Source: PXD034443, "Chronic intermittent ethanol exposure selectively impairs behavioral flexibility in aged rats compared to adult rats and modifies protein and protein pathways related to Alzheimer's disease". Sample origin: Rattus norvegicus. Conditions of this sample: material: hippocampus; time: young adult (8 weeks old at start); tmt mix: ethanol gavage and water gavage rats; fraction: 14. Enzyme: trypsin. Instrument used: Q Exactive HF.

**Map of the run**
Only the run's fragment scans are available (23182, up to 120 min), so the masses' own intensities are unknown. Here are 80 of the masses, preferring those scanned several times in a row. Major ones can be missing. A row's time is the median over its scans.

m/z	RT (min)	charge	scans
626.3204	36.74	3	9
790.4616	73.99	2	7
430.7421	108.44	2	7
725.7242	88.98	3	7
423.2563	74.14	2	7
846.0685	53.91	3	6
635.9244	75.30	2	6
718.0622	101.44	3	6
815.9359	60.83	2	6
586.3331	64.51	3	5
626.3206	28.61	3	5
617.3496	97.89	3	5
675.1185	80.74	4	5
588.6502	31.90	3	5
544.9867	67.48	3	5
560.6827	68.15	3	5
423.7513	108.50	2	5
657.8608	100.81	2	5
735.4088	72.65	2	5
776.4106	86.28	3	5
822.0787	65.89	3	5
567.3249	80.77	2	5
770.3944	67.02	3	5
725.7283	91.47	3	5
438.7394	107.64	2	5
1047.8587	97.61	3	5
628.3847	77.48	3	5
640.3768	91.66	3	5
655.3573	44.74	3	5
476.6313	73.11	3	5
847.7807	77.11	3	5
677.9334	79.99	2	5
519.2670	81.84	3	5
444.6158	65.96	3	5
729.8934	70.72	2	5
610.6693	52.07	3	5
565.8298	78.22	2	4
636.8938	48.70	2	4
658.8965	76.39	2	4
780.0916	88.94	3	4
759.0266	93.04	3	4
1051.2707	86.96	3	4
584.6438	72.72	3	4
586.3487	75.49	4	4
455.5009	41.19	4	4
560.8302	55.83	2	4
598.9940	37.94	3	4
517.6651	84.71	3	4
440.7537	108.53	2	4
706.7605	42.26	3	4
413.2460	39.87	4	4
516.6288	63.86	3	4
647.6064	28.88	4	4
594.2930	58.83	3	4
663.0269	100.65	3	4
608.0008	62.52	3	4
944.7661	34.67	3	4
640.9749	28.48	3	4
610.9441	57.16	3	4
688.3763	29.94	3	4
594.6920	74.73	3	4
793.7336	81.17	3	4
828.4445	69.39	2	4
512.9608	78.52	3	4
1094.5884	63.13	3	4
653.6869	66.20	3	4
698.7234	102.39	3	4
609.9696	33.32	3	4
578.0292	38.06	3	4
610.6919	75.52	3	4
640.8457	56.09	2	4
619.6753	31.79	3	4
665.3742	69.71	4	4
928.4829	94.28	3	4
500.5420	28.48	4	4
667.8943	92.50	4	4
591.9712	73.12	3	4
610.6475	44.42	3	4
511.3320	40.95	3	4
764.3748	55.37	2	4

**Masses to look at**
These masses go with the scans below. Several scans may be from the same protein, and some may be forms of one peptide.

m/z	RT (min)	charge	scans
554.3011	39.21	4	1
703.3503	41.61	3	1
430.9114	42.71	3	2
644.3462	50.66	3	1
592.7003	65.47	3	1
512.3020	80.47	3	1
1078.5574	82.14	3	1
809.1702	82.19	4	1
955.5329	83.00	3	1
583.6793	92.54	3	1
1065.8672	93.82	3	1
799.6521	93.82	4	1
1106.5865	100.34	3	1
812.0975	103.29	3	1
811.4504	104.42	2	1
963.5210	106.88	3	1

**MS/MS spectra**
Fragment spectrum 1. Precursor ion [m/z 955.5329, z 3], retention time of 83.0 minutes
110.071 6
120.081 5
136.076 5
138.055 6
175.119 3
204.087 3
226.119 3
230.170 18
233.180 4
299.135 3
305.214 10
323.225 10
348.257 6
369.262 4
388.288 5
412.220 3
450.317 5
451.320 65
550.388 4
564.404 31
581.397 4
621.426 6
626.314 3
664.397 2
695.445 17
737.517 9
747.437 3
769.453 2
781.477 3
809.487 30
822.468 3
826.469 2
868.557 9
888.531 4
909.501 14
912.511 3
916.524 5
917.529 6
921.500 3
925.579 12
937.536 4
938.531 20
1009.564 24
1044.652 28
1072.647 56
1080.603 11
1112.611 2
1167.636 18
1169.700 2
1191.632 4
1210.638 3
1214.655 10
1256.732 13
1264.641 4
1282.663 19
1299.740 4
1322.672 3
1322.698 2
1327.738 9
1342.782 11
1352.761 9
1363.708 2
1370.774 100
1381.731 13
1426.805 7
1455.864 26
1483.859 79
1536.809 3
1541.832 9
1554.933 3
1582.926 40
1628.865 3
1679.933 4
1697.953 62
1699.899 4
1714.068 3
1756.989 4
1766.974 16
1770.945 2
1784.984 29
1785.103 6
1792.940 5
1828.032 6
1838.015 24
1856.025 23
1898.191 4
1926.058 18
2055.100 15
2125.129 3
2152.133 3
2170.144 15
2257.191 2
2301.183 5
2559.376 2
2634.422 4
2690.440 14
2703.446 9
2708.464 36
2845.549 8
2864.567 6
Leading candidate: (+304.21)-K(+304.21)MGFPSNIVDSAAENMIK(+304.21) (near certain)
What each peak is: 120.081 [Imm-F] | 299.135 [int(PSN)] | 305.214 [cleaved tag] | 369.262 [b1++] | 412.220 [int(PSNI)] | 451.320 [y1+] | 564.404 [y2+] | 626.314 [int(PSNIVD)] | 695.445 [y3+] | 737.517 [b1+] | 809.487 [y4+] | 868.557 [b2+] | 921.500 [y5-NH3+] | 925.579 [b3+] | 938.531 [y5+] | 1009.564 [y6+] | 1044.652 [a4+] | 1072.647 [b4+] | 1080.603 [y7+] | 1167.636 [y8+] | 1169.700 [b5+] | 1256.732 [b6+] | 1264.641 [y9-H2O+] | 1282.663 [y9+] | 1342.782 [a7+] | 1352.761 [b7-H2O+] | 1370.774 [b7+] | 1381.731 [y10+] | 1455.864 [a8+] | 1483.859 [b8+] | 1554.933 [a9+] | 1582.926 [b9+] | 1679.933 [b10-H2O+] | 1697.953 [b10+] | 1756.989 [a11+] | 1766.974 [b11-H2O+] | 1784.984 [b11+] | 1792.940 [y14+] | 1828.032 [a12+] | 1838.015 [b12-H2O+] | 1856.025 [b12+] | 2152.133 [b15-H2O+] | 2170.144 [b15+] | 2301.183 [b16+] | 2864.567 [prec+]

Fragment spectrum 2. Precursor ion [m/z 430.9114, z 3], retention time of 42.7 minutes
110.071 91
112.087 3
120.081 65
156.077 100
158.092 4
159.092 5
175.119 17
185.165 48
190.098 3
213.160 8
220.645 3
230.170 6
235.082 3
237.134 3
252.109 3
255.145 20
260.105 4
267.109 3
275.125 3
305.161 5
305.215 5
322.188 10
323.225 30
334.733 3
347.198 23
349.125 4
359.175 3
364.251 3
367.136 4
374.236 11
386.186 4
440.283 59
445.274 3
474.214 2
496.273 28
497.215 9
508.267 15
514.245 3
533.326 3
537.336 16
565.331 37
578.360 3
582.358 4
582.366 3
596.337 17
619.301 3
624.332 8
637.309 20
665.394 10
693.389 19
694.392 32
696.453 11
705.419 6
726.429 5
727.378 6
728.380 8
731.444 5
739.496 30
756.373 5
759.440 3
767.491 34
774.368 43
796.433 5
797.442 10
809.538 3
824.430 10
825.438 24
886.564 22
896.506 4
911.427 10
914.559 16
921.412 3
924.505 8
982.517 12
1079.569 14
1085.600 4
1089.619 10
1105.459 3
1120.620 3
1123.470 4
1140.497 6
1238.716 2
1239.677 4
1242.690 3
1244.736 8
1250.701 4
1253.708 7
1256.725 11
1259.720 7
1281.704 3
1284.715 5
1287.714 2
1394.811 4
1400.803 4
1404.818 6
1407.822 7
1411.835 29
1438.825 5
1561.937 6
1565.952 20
Leading candidate: (+304.21)-LVPYQMVH (very likely)
What each peak is: 110.071 [Imm-H] | 156.077 [y1+] | 237.134 [y2-H2O+] | 255.145 [y2+] | 305.215 [cleaved tag] | 359.175 [int(QMV)] | 386.186 [y3+] | 497.215 [y4-NH3+] | 514.245 [y4+] | 774.368 [y6+]

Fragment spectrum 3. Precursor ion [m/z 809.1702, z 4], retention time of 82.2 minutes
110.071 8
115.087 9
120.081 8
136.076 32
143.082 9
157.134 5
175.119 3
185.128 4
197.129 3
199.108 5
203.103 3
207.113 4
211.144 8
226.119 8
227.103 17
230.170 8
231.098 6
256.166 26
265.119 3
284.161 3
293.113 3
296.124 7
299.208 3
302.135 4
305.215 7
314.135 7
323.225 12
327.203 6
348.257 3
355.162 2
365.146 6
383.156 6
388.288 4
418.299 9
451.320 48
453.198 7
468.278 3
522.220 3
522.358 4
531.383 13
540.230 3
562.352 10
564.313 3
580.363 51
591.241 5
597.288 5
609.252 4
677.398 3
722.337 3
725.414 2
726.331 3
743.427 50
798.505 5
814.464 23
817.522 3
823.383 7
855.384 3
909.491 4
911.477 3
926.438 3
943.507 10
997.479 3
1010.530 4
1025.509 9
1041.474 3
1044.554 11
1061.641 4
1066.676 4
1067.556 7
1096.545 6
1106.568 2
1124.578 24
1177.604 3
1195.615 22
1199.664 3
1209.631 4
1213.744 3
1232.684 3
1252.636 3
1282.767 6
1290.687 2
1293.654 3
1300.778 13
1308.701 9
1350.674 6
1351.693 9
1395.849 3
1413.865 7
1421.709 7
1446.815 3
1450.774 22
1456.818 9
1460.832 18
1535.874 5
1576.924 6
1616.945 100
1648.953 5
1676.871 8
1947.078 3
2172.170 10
Leading candidate: AALAGGTTMIIDHVVPEPESSLTEAYEK(+304.21) (very likely)
What each peak is: 110.071 [Imm-H] | 115.087 [a2+] | 136.076 [Imm-Y] | 143.082 [b2+] | 256.166 [b3+] | 296.124 [int(PES-H2O)] | 299.208 [a4+] | 302.135 [int(TEA)] | 305.215 [cleaved tag] | 314.135 [int(PES)] | 327.203 [b4+] | 451.320 [y1+] | 453.198 [int(PEPE)] | 540.230 [int(PEPES)] | 562.352 [y2-H2O+] | 580.363 [y2+] | 725.414 [y3-H2O+] | 743.427 [y3+] | 814.464 [y4+] | 943.507 [y5+] | 1044.554 [y6+] | 1252.636 [b13+] | 1351.693 [b14+] | 1450.774 [b15+] | 1676.871 [b17+]

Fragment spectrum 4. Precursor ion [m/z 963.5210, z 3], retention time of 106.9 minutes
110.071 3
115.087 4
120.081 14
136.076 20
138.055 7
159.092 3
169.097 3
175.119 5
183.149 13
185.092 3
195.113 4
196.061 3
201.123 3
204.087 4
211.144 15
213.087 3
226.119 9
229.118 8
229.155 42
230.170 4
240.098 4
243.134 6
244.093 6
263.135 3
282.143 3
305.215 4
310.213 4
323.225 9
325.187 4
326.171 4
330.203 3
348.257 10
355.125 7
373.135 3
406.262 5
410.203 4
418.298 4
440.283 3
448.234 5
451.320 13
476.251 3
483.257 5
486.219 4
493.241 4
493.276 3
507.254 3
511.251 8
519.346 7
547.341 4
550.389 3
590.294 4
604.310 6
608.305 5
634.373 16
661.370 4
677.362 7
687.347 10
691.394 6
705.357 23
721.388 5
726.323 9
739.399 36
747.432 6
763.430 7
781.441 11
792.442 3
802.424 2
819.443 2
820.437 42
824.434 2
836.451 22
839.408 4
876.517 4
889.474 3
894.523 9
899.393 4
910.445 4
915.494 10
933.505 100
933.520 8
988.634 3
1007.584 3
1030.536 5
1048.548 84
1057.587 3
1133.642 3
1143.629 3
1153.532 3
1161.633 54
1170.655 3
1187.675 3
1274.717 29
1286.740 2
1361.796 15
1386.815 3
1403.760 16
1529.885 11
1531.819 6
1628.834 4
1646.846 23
Leading candidate: (+304.21)-TLDGELDLLEQDPLVPPPPSQTPL (near certain)
What each peak is: 185.092 [int(PS)] | 195.113 [int(PP)] | 201.123 [int(LD-CO)] | 211.144 [y2-H2O+] | 213.087 [int(DP)] | 229.118 [int(LD)] | 229.155 [y2+] | 243.134 [int(EL)] | 244.093 [int(QD)] | 282.143 [int(PPS)] | 305.215 [cleaved tag] | 310.213 [int(PLV)] | 326.171 [int(DPL)] | 330.203 [y3+] | 355.125 [int(EQD-H2O)] | 373.135 [int(EQD)] | 406.262 [b1+] | 410.203 [int(PPSQ)] | 476.251 [int(PPPPS)] | 486.219 [int(LEQD)] | 507.254 [int(PPPSQ)] | 511.251 [int(PPSQT)] | 519.346 [b2+] | 604.310 [int(PPPPSQ)] | 608.305 [int(PPPSQT)] | 634.373 [b3+] | 691.394 [b4+] | 721.388 [y7-H2O+] | 739.399 [y7+] | 792.442 [a5+] | 802.424 [b5-H2O+] | 820.437 [b5+] | 836.451 [y8+] | 933.505 [y9+] | 933.520 [b6+] | 1030.536 [b7-H2O+] | 1048.548 [b7+] | 1133.642 [a8+] | 1143.629 [b8-H2O+] | 1161.633 [b8+] | 1274.717 [b9+] | 1403.760 [b10+] | 1531.819 [b11+] | 1628.834 [b12-H2O+] | 1646.846 [b12+]

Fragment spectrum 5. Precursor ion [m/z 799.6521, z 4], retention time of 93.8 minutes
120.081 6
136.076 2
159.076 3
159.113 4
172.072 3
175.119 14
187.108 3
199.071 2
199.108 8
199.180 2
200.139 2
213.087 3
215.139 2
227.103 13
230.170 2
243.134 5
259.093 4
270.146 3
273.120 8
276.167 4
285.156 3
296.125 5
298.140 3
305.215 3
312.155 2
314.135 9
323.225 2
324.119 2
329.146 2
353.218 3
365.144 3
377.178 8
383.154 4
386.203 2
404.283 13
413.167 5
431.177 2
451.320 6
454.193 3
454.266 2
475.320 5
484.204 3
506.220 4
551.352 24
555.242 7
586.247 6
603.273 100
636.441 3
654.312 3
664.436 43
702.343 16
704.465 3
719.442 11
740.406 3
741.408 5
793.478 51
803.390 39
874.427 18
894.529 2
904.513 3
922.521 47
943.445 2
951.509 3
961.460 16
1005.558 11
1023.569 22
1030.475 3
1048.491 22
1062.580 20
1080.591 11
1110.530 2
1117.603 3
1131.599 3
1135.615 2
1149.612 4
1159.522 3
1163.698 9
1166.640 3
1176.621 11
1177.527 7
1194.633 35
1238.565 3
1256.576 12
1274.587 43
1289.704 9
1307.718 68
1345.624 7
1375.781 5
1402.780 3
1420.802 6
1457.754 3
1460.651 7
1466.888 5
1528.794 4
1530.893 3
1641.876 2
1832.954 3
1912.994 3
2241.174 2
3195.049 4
Leading candidate: (+304.21)-VFIEETGNLIESVDAPESSATVPESDR (near certain)
What each peak is: 120.081 [Imm-F] | 159.076 [int(TG)] | 159.113 [int(SV-CO)] | 172.072 [int(GN)] | 175.119 [y1+] | 187.108 [int(SV)] | 199.108 [int(PE-CO)] | 215.139 [int(IE-CO)] | 227.103 [int(PE)] | 243.134 [int(IE)] | 259.093 [int(EE)] | 273.120 [y2-NH3+] | 285.156 [int(GNL)] | 296.125 [int(PES-H2O)] | 298.140 [int(APE)] | 305.215 [cleaved tag] | 314.135 [int(PES)] | 377.178 [y3+] | 386.203 [int(TGNL)] | 404.283 [b1+] | 413.167 [int(DAPE)] | 431.177 [int(ESVD)] | 506.220 [y4+] | 551.352 [b2+] | 586.247 [y5-NH3+] | 603.273 [y5+] | 636.441 [a3+] | 664.436 [b3+] | 702.343 [y6+] | 793.478 [b4+] | 803.390 [y7+] | 874.427 [y8+] | 894.529 [a5+] | 904.513 [b5-H2O+] | 922.521 [b5+] | 943.445 [y9-H2O+] | 961.460 [y9+] | 1005.558 [b6-H2O+] | 1023.569 [b6+] | 1030.475 [y10-H2O+] | 1048.491 [y10+] | 1062.580 [b7-H2O+] | 1080.591 [b7+] | 1159.522 [y11-H2O+] | 1166.640 [a8+] | 1176.621 [b8-H2O+] | 1177.527 [y11+] | 1194.633 [b8+] | 1256.576 [y12-H2O+] | 1274.587 [y12+] | 1289.704 [b9-H2O+] | 1307.718 [b9+] | 1345.624 [y13+] | 1402.780 [b10-H2O+] | 1420.802 [b10+] | 1460.651 [y14+] | 1832.954 [b14-H2O+]

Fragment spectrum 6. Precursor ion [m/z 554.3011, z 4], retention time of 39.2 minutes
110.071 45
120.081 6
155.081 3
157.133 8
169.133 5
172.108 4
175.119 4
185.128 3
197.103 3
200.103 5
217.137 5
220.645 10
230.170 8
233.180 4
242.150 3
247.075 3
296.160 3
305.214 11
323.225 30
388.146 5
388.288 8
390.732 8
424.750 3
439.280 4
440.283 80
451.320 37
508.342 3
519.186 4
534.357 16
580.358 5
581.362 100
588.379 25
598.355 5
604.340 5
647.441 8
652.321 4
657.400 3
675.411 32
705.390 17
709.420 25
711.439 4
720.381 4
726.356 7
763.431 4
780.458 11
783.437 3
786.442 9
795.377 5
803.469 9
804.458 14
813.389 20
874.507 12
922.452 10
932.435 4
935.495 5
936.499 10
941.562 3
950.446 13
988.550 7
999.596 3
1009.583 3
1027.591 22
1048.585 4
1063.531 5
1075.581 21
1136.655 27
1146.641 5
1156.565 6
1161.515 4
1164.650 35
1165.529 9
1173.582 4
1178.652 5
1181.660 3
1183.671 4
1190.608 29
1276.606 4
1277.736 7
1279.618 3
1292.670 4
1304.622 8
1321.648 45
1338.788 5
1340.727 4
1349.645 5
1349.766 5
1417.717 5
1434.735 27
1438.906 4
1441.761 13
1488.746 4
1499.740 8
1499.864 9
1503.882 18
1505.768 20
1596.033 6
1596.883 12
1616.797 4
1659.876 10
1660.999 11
Leading candidate: (+304.21)-YLQAIMDSNAQSHK(+304.21) (near certain)
What each peak is: 110.071 [Imm-H] | 157.133 [int(AI-CO)] | 172.108 [int(QA-CO)] | 185.128 [int(AI)] | 200.103 [int(QA)] | 242.150 [int(LQ)] | 247.075 [int(MD)] | 305.214 [cleaved tag] | 388.146 [int(DSNA)] | 440.283 [a1+] | 451.320 [y1+] | 581.362 [b2+] | 588.379 [y2+] | 652.321 [y9-H2O++] | 657.400 [y3-H2O+] | 675.411 [y3+] | 709.420 [b3+] | 763.431 [b4-NH3+] | 780.458 [b4+] | 786.442 [y4-NH3+] | 803.469 [y4+] | 874.507 [y5+] | 988.550 [y6+] | 1075.581 [y7+] | 1173.582 [y8-NH3+] | 1190.608 [y8+] | 1304.622 [y9-NH3+] | 1321.648 [y9+] | 1417.717 [y10-NH3+] | 1434.735 [y10+] | 1488.746 [y11-NH3+] | 1505.768 [y11+] | 1616.797 [y12-NH3+]

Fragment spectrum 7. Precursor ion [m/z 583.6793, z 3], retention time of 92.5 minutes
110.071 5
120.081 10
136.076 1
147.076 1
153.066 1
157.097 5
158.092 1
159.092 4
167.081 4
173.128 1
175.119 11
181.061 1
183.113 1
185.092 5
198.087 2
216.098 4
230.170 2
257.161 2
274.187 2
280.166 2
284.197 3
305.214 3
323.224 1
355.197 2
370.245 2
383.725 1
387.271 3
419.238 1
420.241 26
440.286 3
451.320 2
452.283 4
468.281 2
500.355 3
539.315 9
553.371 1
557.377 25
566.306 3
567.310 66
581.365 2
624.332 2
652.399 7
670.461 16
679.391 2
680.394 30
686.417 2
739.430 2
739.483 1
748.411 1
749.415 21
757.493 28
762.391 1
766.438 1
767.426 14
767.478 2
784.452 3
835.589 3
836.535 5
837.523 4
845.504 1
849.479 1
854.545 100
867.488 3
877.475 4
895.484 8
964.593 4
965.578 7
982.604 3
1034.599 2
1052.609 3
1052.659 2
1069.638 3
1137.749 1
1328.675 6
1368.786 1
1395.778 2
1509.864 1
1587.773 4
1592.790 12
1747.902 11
Leading candidate: (+304.21)-DFLSQPSLGLLVR (near certain)
What each peak is: 120.081 [Imm-F] | 157.097 [int(PS-CO)] | 158.092 [y1-NH3+] | 167.081 [int(PS-H2O)] | 175.119 [y1+] | 185.092 [int(PS)] | 198.087 [int(SQ-H2O)] | 216.098 [int(SQ)] | 257.161 [y2-NH3+] | 274.187 [y2+] | 284.197 [int(LGL)] | 305.214 [cleaved tag] | 355.197 [int(PSLG)] | 370.245 [y3-NH3+] | 387.271 [y3+] | 420.241 [b1+] | 468.281 [int(PSLGL)] | 500.355 [y4+] | 539.315 [a2+] | 557.377 [y5+] | 567.310 [b2+] | 581.365 [int(PSLGLL)] | 652.399 [a3+] | 670.461 [y6+] | 680.394 [b3+] | 739.430 [a4+] | 739.483 [y7-H2O+] | 749.415 [b4-H2O+] | 757.493 [y7+] | 767.426 [b4+] | 836.535 [y8-H2O+] | 837.523 [y8-NH3+] | 854.545 [y8+] | 867.488 [a5+] | 877.475 [b5-H2O+] | 895.484 [b5+] | 964.593 [y9-H2O+] | 965.578 [y9-NH3+] | 982.604 [y9+] | 1052.609 [y10-NH3+] | 1069.638 [y10+]

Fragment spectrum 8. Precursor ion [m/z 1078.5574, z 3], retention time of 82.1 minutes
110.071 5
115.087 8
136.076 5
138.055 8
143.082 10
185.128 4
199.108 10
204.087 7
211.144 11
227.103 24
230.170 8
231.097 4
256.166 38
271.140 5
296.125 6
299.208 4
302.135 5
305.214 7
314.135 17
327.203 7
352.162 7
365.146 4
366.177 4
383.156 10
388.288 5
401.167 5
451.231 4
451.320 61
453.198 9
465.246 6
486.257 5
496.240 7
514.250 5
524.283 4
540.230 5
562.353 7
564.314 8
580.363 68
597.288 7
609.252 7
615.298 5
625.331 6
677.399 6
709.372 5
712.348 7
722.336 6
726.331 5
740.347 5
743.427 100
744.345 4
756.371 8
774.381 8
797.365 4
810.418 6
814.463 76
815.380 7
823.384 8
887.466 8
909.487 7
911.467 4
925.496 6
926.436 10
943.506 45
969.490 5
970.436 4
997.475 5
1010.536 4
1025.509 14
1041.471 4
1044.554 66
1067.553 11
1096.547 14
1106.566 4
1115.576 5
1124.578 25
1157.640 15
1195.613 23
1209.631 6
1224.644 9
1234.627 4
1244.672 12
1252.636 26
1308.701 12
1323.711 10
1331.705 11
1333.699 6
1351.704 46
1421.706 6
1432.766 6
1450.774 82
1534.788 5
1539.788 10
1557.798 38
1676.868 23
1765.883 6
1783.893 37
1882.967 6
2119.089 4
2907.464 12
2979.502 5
Same neutral mass as scan 3, in a different charge state and at about the same time. Recurring here: scan 3's b15+, b17+, y1+, y2+, y3+, y4+, y5+ and y6+.
Leading candidate: AALAGGTTMIIDHVVPEPESSLTEAYEK(+304.21) (near certain)
What each peak is: 110.071 [Imm-H] | 115.087 [a2+] | 136.076 [Imm-Y] | 143.082 [b2+] | 185.128 [int(AL)] | 199.108 [int(PE-CO)] | 227.103 [int(PE)] | 231.097 [int(TE)] | 256.166 [b3+] | 296.125 [int(PES-H2O)] | 299.208 [a4+] | 302.135 [int(TEA)] | 305.214 [cleaved tag] | 314.135 [int(PES)] | 327.203 [b4+] | 352.162 [int(DHV)] | 366.177 [int(IDH)] | 401.167 [int(PESS)] | 451.231 [int(DHVV)] | 451.320 [y1+] | 453.198 [int(PEPE)] | 465.246 [int(IDHV)] | 514.250 [int(PESSL)] | 524.283 [b7-H2O+] | 540.230 [int(PEPES)] | 562.353 [y2-H2O+] | 580.363 [y2+] | 615.298 [int(PESSLT)] | 625.331 [b8-H2O+] | 743.427 [y3+] | 756.371 [b9-H2O+] | 774.381 [b9+] | 814.463 [y4+] | 887.466 [b10+] | 925.496 [y5-H2O+] | 943.506 [y5+] | 1044.554 [y6+] | 1115.576 [b12+] | 1157.640 [y7+] | 1224.644 [a13+] | 1234.627 [b13-H2O+] | 1244.672 [y8+] | 1252.636 [b13+] | 1323.711 [a14+] | 1331.705 [y9+] | 1333.699 [b14-H2O+] | 1351.704 [b14+] | 1432.766 [b15-H2O+] | 1450.774 [b15+] | 1539.788 [y11-H2O+] | 1557.798 [y11+] | 1676.868 [b17+] | 1765.883 [y13-H2O+] | 1783.893 [y13+] | 1882.967 [y14+] | 2119.089 [y16+] | 2907.464 [y24+]

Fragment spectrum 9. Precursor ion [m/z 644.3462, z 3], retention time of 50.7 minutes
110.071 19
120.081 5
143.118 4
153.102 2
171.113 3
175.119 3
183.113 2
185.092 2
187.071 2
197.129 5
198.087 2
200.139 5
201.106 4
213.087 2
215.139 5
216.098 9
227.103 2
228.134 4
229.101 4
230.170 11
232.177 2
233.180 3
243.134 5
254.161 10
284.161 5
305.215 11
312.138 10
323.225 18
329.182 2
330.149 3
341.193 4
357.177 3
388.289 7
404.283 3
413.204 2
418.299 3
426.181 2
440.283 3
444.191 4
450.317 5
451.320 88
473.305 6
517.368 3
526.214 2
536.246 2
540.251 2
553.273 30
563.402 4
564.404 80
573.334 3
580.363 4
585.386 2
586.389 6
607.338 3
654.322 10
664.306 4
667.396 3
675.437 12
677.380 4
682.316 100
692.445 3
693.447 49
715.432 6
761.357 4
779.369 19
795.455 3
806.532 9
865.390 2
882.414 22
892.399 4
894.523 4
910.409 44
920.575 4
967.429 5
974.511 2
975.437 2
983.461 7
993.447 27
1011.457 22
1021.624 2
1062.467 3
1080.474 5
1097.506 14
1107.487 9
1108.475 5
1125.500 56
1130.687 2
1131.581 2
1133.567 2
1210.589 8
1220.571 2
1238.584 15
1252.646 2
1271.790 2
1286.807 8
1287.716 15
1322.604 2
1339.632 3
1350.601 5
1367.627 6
Leading candidate: RPSPDEPMTNLELK(+304.21) (near certain)
What each peak is: 185.092 [int(PS)] | 198.087 [int(TN-H2O)] | 200.139 [int(NL-CO)] | 201.106 [int(PM-CO)] | 213.087 [int(PD)] | 215.139 [int(LE-CO)] | 216.098 [int(TN)] | 227.103 [int(EP)] | 228.134 [int(NL)] | 229.101 [int(PM)] | 243.134 [int(LE)] | 254.161 [b2+] | 305.215 [cleaved tag] | 312.138 [int(PMT-H2O)] | 329.182 [int(TNL)] | 330.149 [int(PMT)] | 341.193 [b3+] | 357.177 [int(NLE)] | 444.191 [int(PMTN)] | 451.320 [y1+] | 526.214 [int(PSPDE)] | 536.246 [b5-NH3+] | 553.273 [b5+] | 564.404 [y2+] | 654.322 [a6+] | 664.306 [b6-H2O+] | 675.437 [y3-H2O+] | 682.316 [b6+] | 693.447 [y3+] | 761.357 [b7-H2O+] | 779.369 [b7+] | 806.532 [y4+] | 882.414 [a8+] | 892.399 [b8-H2O+] | 910.409 [b8+] | 920.575 [y5+] | 983.461 [a9+] | 993.447 [b9-H2O+] | 1011.457 [b9+] | 1021.624 [y6+] | 1097.506 [a10+] | 1107.487 [b10-H2O+] | 1108.475 [b10-NH3+] | 1125.500 [b10+] | 1210.589 [a11+] | 1220.571 [b11-H2O+] | 1238.584 [b11+] | 1339.632 [a12+] | 1350.601 [b12-NH3+] | 1367.627 [b12+]

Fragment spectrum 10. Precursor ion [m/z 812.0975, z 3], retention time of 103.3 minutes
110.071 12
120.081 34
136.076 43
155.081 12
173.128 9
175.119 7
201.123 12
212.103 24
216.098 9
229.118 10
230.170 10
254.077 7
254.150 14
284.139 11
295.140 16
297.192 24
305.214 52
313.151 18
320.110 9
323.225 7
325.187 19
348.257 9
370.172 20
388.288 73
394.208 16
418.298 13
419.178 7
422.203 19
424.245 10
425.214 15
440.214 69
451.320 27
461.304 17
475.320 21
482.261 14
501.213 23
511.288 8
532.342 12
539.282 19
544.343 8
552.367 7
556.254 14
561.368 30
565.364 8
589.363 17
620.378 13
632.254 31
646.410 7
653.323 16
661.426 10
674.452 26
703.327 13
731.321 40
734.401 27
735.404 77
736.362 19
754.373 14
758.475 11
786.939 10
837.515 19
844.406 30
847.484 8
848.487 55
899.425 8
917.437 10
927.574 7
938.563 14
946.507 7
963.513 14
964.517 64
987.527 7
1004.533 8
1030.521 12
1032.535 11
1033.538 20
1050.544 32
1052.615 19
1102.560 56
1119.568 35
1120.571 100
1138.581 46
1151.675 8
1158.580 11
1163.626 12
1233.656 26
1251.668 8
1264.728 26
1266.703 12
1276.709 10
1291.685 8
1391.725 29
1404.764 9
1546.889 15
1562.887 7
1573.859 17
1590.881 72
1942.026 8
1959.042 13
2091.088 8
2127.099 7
Leading candidate: unidentified

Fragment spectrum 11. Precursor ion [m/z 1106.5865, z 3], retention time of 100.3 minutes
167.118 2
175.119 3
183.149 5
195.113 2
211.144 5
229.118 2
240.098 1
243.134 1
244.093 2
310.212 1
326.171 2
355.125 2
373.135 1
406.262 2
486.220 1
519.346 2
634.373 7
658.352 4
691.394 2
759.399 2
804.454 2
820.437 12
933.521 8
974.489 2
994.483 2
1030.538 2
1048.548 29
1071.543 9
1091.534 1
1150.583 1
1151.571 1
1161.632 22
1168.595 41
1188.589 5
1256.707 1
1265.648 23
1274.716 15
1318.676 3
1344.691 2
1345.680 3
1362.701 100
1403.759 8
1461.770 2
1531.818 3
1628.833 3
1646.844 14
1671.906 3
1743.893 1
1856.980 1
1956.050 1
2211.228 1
Compared with scan 4, the neutral mass is about 429.20 Da heavier. Shared peaks include that scan's b5+, b6+, b7+, b8+, b9+, b10+, b11+ and b12+. Moved by the same mass: scan 4's y2+ to 658.352 (y6+ here), y3+ to 759.399 (y7+ here), y7+ to 1168.595 (y11+ here), y8+ to 1265.648 (y12+ here), y9+ to 1362.701 (y13+ here).
Leading candidate: (+304.21)-TLDGELDLLEQDPLVPPPPSQTPLSADR (near certain)
What each peak is: 167.118 [int(PP-CO)] | 175.119 [y1+] | 183.149 [int(PL-CO)] | 195.113 [int(PP)] | 211.144 [int(PL)] | 229.118 [int(LD)] | 243.134 [int(EL)] | 244.093 [int(QD)] | 310.212 [int(PLV)] | 326.171 [int(DPL)] | 355.125 [int(EQD-H2O)] | 373.135 [int(EQD)] | 406.262 [b1+] | 486.220 [int(LEQD)] | 519.346 [b2+] | 634.373 [b3+] | 658.352 [y6+] | 691.394 [b4+] | 759.399 [y7+] | 820.437 [b5+] | 933.521 [b6+] | 974.489 [y9+] | 1030.538 [b7-H2O+] | 1048.548 [b7+] | 1071.543 [y10+] | 1150.583 [y11-H2O+] | 1151.571 [y11-NH3+] | 1161.632 [b8+] | 1168.595 [y11+] | 1256.707 [b9-H2O+] | 1265.648 [y12+] | 1274.716 [b9+] | 1344.691 [y13-H2O+] | 1345.680 [y13-NH3+] | 1362.701 [y13+] | 1403.759 [b10+] | 1461.770 [y14+] | 1531.818 [b11+] | 1628.833 [b12-H2O+] | 1646.844 [b12+] | 1671.906 [y16+] | 1743.893 [b13+] | 1856.980 [b14+] | 1956.050 [b15+]

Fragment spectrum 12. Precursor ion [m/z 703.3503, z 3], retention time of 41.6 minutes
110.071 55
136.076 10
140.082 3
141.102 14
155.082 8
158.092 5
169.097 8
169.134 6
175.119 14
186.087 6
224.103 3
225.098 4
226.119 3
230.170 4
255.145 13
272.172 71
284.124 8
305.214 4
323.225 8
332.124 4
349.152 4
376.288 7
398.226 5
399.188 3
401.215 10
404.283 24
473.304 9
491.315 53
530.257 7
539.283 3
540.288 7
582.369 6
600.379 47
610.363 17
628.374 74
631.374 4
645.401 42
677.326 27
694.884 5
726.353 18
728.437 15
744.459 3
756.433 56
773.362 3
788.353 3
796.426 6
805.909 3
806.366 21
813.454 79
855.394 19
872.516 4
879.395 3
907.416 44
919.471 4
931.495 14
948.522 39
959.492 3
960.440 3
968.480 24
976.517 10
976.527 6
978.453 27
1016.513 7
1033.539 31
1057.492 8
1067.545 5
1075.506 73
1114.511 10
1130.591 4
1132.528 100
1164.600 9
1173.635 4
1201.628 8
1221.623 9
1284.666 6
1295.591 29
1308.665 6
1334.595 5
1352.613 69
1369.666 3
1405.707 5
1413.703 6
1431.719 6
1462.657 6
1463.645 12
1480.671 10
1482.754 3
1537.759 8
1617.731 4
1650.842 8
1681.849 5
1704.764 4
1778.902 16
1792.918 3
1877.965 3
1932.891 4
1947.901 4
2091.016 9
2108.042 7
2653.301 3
Leading candidate: (+304.21)-VSHQGYGPATEFEEPR (near certain)
What each peak is: 110.071 [Imm-H] | 136.076 [Imm-Y] | 141.102 [int(PA-CO)] | 155.082 [int(GP)] | 158.092 [y1-NH3+] | 169.097 [int(PA)] | 175.119 [y1+] | 186.087 [int(QG)] | 225.098 [int(SH)] | 226.119 [int(GPA)] | 255.145 [y2-NH3+] | 272.172 [y2+] | 305.214 [cleaved tag] | 349.152 [int(QGY)] | 376.288 [a1+] | 398.226 [b5-H2O++] | 399.188 [int(PATE)] | 401.215 [y3+] | 404.283 [b1+] | 473.304 [b2-H2O+] | 491.315 [b2+] | 530.257 [y4+] | 600.379 [a3+] | 610.363 [b3-H2O+] | 628.374 [b3+] | 677.326 [y5+] | 728.437 [a4+] | 756.433 [b4+] | 788.353 [y6-H2O+] | 796.426 [b5-NH3+] | 806.366 [y6+] | 813.454 [b5+] | 907.416 [y7+] | 948.522 [a6+] | 959.492 [b6-NH3+] | 960.440 [y8-H2O+] | 976.517 [b6+] | 978.453 [y8+] | 1016.513 [b7-NH3+] | 1033.539 [b7+] | 1057.492 [y9-H2O+] | 1075.506 [y9+] | 1114.511 [y10-H2O+] | 1130.591 [b8+] | 1132.528 [y10+] | 1173.635 [a9+] | 1201.628 [b9+] | 1284.666 [b10-H2O+] | 1295.591 [y11+] | 1334.595 [y12-H2O+] | 1352.613 [y12+] | 1413.703 [b11-H2O+] | 1431.719 [b11+] | 1462.657 [y13-H2O+] | 1463.645 [y13-NH3+] | 1480.671 [y13+] | 1617.731 [y14+] | 1704.764 [y15+] | 2108.042 [prec+]

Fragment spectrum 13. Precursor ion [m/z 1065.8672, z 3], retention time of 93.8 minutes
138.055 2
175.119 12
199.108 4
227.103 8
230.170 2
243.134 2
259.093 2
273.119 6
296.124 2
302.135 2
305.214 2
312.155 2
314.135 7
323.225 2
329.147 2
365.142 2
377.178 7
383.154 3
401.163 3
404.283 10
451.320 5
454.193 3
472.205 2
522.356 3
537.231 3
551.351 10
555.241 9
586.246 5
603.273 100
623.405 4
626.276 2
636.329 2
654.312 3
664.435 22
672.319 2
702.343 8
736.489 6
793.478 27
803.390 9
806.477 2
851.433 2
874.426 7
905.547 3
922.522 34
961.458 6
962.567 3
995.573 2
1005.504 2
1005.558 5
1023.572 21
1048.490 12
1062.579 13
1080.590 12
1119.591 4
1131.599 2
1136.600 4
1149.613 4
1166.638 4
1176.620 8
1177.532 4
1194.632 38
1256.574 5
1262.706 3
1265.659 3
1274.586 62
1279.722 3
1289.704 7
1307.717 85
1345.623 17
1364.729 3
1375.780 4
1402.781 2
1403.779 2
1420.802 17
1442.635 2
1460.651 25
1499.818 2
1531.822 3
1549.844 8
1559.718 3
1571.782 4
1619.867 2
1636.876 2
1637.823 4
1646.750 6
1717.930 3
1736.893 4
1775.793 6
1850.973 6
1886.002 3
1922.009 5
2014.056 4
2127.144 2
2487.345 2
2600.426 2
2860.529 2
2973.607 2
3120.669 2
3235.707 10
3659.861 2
Same neutral mass as scan 5, at another charge and at about the same time. Recurring here: scan 5's y7+, y8+, y9+, y10+, y11+, y12+, y13+ and y14+.
Leading candidate: (+304.21)-VFIEETGNLIESVDAPESSATVPESDR (near certain)
What each peak is: 175.119 [y1+] | 199.108 [int(PE-CO)] | 227.103 [int(PE)] | 243.134 [int(IE)] | 259.093 [int(EE)] | 273.119 [y2-NH3+] | 296.124 [int(PES-H2O)] | 302.135 [int(SVD)] | 305.214 [cleaved tag] | 314.135 [int(PES)] | 377.178 [y3+] | 404.283 [b1+] | 472.205 [int(PESSA)] | 551.351 [b2+] | 586.246 [y5-NH3+] | 603.273 [y5+] | 664.435 [b3+] | 702.343 [y6+] | 793.478 [b4+] | 803.390 [y7+] | 874.426 [y8+] | 922.522 [b5+] | 961.458 [y9+] | 995.573 [a6+] | 1005.558 [b6-H2O+] | 1023.572 [b6+] | 1048.490 [y10+] | 1062.579 [b7-H2O+] | 1080.590 [b7+] | 1166.638 [a8+] | 1176.620 [b8-H2O+] | 1177.532 [y11+] | 1194.632 [b8+] | 1256.574 [y12-H2O+] | 1274.586 [y12+] | 1279.722 [a9+] | 1289.704 [b9-H2O+] | 1307.717 [b9+] | 1345.623 [y13+] | 1402.781 [b10-H2O+] | 1403.779 [b10-NH3+] | 1420.802 [b10+] | 1442.635 [y14-H2O+] | 1460.651 [y14+] | 1531.822 [b11-H2O+] | 1549.844 [b11+] | 1559.718 [y15+] | 1636.876 [b12+] | 1646.750 [y16+] | 1717.930 [b13-H2O+] | 1775.793 [y17+] | 1850.973 [b14+] | 1922.009 [b15+]

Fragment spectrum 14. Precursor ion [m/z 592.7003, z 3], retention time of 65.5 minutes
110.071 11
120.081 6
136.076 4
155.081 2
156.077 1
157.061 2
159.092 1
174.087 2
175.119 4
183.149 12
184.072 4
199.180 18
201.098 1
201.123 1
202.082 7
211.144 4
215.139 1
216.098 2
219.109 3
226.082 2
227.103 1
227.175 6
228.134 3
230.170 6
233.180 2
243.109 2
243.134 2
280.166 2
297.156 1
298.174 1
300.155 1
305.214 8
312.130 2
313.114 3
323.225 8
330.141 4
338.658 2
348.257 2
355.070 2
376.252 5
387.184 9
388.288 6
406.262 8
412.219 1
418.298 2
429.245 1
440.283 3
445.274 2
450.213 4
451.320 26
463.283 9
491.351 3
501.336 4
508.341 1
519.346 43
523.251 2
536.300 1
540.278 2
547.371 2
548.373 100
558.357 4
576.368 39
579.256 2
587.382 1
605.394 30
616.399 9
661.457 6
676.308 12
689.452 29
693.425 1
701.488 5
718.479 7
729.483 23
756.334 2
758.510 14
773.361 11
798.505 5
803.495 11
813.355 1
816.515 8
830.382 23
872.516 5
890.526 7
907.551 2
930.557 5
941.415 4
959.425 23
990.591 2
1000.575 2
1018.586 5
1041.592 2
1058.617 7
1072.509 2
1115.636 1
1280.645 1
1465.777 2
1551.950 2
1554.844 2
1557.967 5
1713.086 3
Leading candidate: (+304.21)-ASLINSQPLPK(+304.21) (near certain)
What each peak is: 305.214 [cleaved tag] | 312.130 [int(NSQ-H2O)] | 330.141 [int(NSQ)] | 348.257 [a1+] | 376.252 [b1+] | 445.274 [b2-H2O+] | 451.320 [y1+] | 463.283 [b2+] | 548.373 [y2+] | 558.357 [b3-H2O+] | 576.368 [b3+] | 661.457 [y3+] | 689.452 [b4+] | 758.510 [y4+] | 803.495 [b5+] | 872.516 [b6-H2O+] | 890.526 [b6+] | 990.591 [a7+] | 1000.575 [b7-H2O+] | 1018.586 [b7+] | 1115.636 [b8+]

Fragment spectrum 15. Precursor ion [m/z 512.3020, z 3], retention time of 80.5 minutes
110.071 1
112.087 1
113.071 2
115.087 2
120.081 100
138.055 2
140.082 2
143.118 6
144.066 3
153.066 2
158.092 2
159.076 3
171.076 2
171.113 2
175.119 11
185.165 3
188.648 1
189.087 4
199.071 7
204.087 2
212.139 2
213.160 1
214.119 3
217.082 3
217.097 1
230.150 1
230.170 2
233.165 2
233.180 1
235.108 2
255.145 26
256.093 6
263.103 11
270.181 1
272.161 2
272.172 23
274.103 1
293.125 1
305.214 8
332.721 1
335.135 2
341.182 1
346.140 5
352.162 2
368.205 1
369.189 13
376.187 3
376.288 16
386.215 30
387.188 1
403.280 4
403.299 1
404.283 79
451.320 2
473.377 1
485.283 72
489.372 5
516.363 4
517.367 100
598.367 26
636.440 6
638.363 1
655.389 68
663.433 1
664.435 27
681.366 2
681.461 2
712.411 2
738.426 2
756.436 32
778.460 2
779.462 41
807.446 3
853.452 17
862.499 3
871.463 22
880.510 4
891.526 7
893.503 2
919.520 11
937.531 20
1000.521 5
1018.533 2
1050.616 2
Leading candidate: (+304.21)-VLFDTGLVNPR (near certain)
What each peak is: 112.087 [Imm-R-NH3] | 120.081 [Imm-F] | 143.118 [int(GL-CO)] | 158.092 [y1-NH3+] | 159.076 [int(TG)] | 171.113 [int(GL)] | 175.119 [y1+] | 185.165 [int(LV-CO)] | 189.087 [int(DT-CO)] | 199.071 [int(DT-H2O)] | 213.160 [int(LV)] | 214.119 [int(VN)] | 217.082 [int(DT)] | 235.108 [int(FD-CO)] | 255.145 [y2-NH3+] | 256.093 [int(DTG-H2O)] | 263.103 [int(FD)] | 270.181 [int(GLV)] | 272.161 [int(TGL)] | 272.172 [y2+] | 274.103 [int(DTG)] | 305.214 [cleaved tag] | 368.205 [y3-H2O+] | 369.189 [y3-NH3+] | 376.187 [int(LFD)] | 376.288 [a1+] | 386.215 [y3+] | 387.188 [int(DTGL)] | 404.283 [b1+] | 485.283 [y4+] | 489.372 [a2+] | 517.367 [b2+] | 598.367 [y5+] | 636.440 [a3+] | 638.363 [y6-NH3+] | 655.389 [y6+] | 664.435 [b3+] | 738.426 [y7-H2O+] | 756.436 [y7+] | 779.462 [b4+] | 853.452 [y8-H2O+] | 862.499 [b5-H2O+] | 871.463 [y8+] | 880.510 [b5+] | 919.520 [b6-H2O+] | 937.531 [b6+] | 1000.521 [y9-H2O+] | 1018.533 [y9+] | 1050.616 [b7+]

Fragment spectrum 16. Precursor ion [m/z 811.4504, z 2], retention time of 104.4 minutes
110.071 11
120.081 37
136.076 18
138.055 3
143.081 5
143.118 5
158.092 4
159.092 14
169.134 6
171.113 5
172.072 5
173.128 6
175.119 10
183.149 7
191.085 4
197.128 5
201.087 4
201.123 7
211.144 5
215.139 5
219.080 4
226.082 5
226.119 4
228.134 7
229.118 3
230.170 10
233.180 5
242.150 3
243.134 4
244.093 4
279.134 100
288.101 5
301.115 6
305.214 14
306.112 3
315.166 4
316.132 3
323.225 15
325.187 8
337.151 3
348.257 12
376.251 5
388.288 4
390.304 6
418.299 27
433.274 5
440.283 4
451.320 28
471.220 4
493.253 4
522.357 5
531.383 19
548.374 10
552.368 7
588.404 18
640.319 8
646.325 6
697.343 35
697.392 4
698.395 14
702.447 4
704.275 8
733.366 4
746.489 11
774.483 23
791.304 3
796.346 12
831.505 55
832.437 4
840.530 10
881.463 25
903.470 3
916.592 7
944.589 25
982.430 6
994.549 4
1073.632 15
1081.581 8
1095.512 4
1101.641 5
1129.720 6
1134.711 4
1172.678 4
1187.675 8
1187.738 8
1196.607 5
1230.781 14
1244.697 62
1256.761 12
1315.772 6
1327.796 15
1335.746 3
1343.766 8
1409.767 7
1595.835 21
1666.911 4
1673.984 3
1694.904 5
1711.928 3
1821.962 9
Leading candidate: (+304.21)-ILGWGIENGVPY (near certain)
What each peak is: 136.076 [Imm-Y] | 159.092 [Imm-W] | 279.134 [y2+] | 301.115 [int(ENG)] | 305.214 [cleaved tag] | 390.304 [a1+] | 418.299 [b1+] | 531.383 [b2+] | 588.404 [b3+] | 746.489 [a4+] | 774.483 [b4+] | 831.505 [b5+] | 916.592 [a6+] | 944.589 [b6+] | 1073.632 [b7+] | 1187.675 [b8+] | 1244.697 [b9+] | 1315.772 [a10+] | 1343.766 [b10+]

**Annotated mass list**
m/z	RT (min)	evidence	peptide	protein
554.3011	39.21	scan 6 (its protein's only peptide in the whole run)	(+304.21)-YLQAIMDSNAQSHK(+304.21)	Mtmr2 (rests on one peptide)
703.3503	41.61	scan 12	(+304.21)-VSHQGYGPATEFEEPR	Lrpap1
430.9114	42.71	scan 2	(+304.21)-LVPYQMVH	Cox5b
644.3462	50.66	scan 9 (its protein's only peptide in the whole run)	RPSPDEPMTNLELK(+304.21)	Chordc1 (rests on one peptide)
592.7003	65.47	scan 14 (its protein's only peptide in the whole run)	(+304.21)-ASLINSQPLPK(+304.21)	Ranbp17 (rests on one peptide)
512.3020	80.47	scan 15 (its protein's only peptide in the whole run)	(+304.21)-VLFDTGLVNPR	RCG19928 (A6KTD4) (rests on one peptide)
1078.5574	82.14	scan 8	AALAGGTTMIIDHVVPEPESSLTEAYEK(+304.21)	Dpysl3
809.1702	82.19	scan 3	AALAGGTTMIIDHVVPEPESSLTEAYEK(+304.21)	Dpysl3
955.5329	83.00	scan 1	(+304.21)-K(+304.21)MGFPSNIVDSAAENMIK(+304.21)	Sucla2
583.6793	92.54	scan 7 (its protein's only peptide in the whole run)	(+304.21)-DFLSQPSLGLLVR	Tiam1 (rests on one peptide)
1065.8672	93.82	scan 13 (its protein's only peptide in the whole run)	(+304.21)-VFIEETGNLIESVDAPESSATVPESDR	Rpap3 (rests on one peptide)
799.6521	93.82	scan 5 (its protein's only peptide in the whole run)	(+304.21)-VFIEETGNLIESVDAPESSATVPESDR	Rpap3 (rests on one peptide)
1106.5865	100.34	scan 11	(+304.21)-TLDGELDLLEQDPLVPPPPSQTPLSADR	Strip2
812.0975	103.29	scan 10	not assigned	-
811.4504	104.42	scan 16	(+304.21)-ILGWGIENGVPY	Ctsb
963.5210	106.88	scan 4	(+304.21)-TLDGELDLLEQDPLVPPPPSQTPL	Strip2

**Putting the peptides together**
- Scans 4 and 11: 2 peptides of Striatin interacting protein 2 (Strip2, A0A8I6G7M4). These scans cover residues 394-421 of its 844 residues.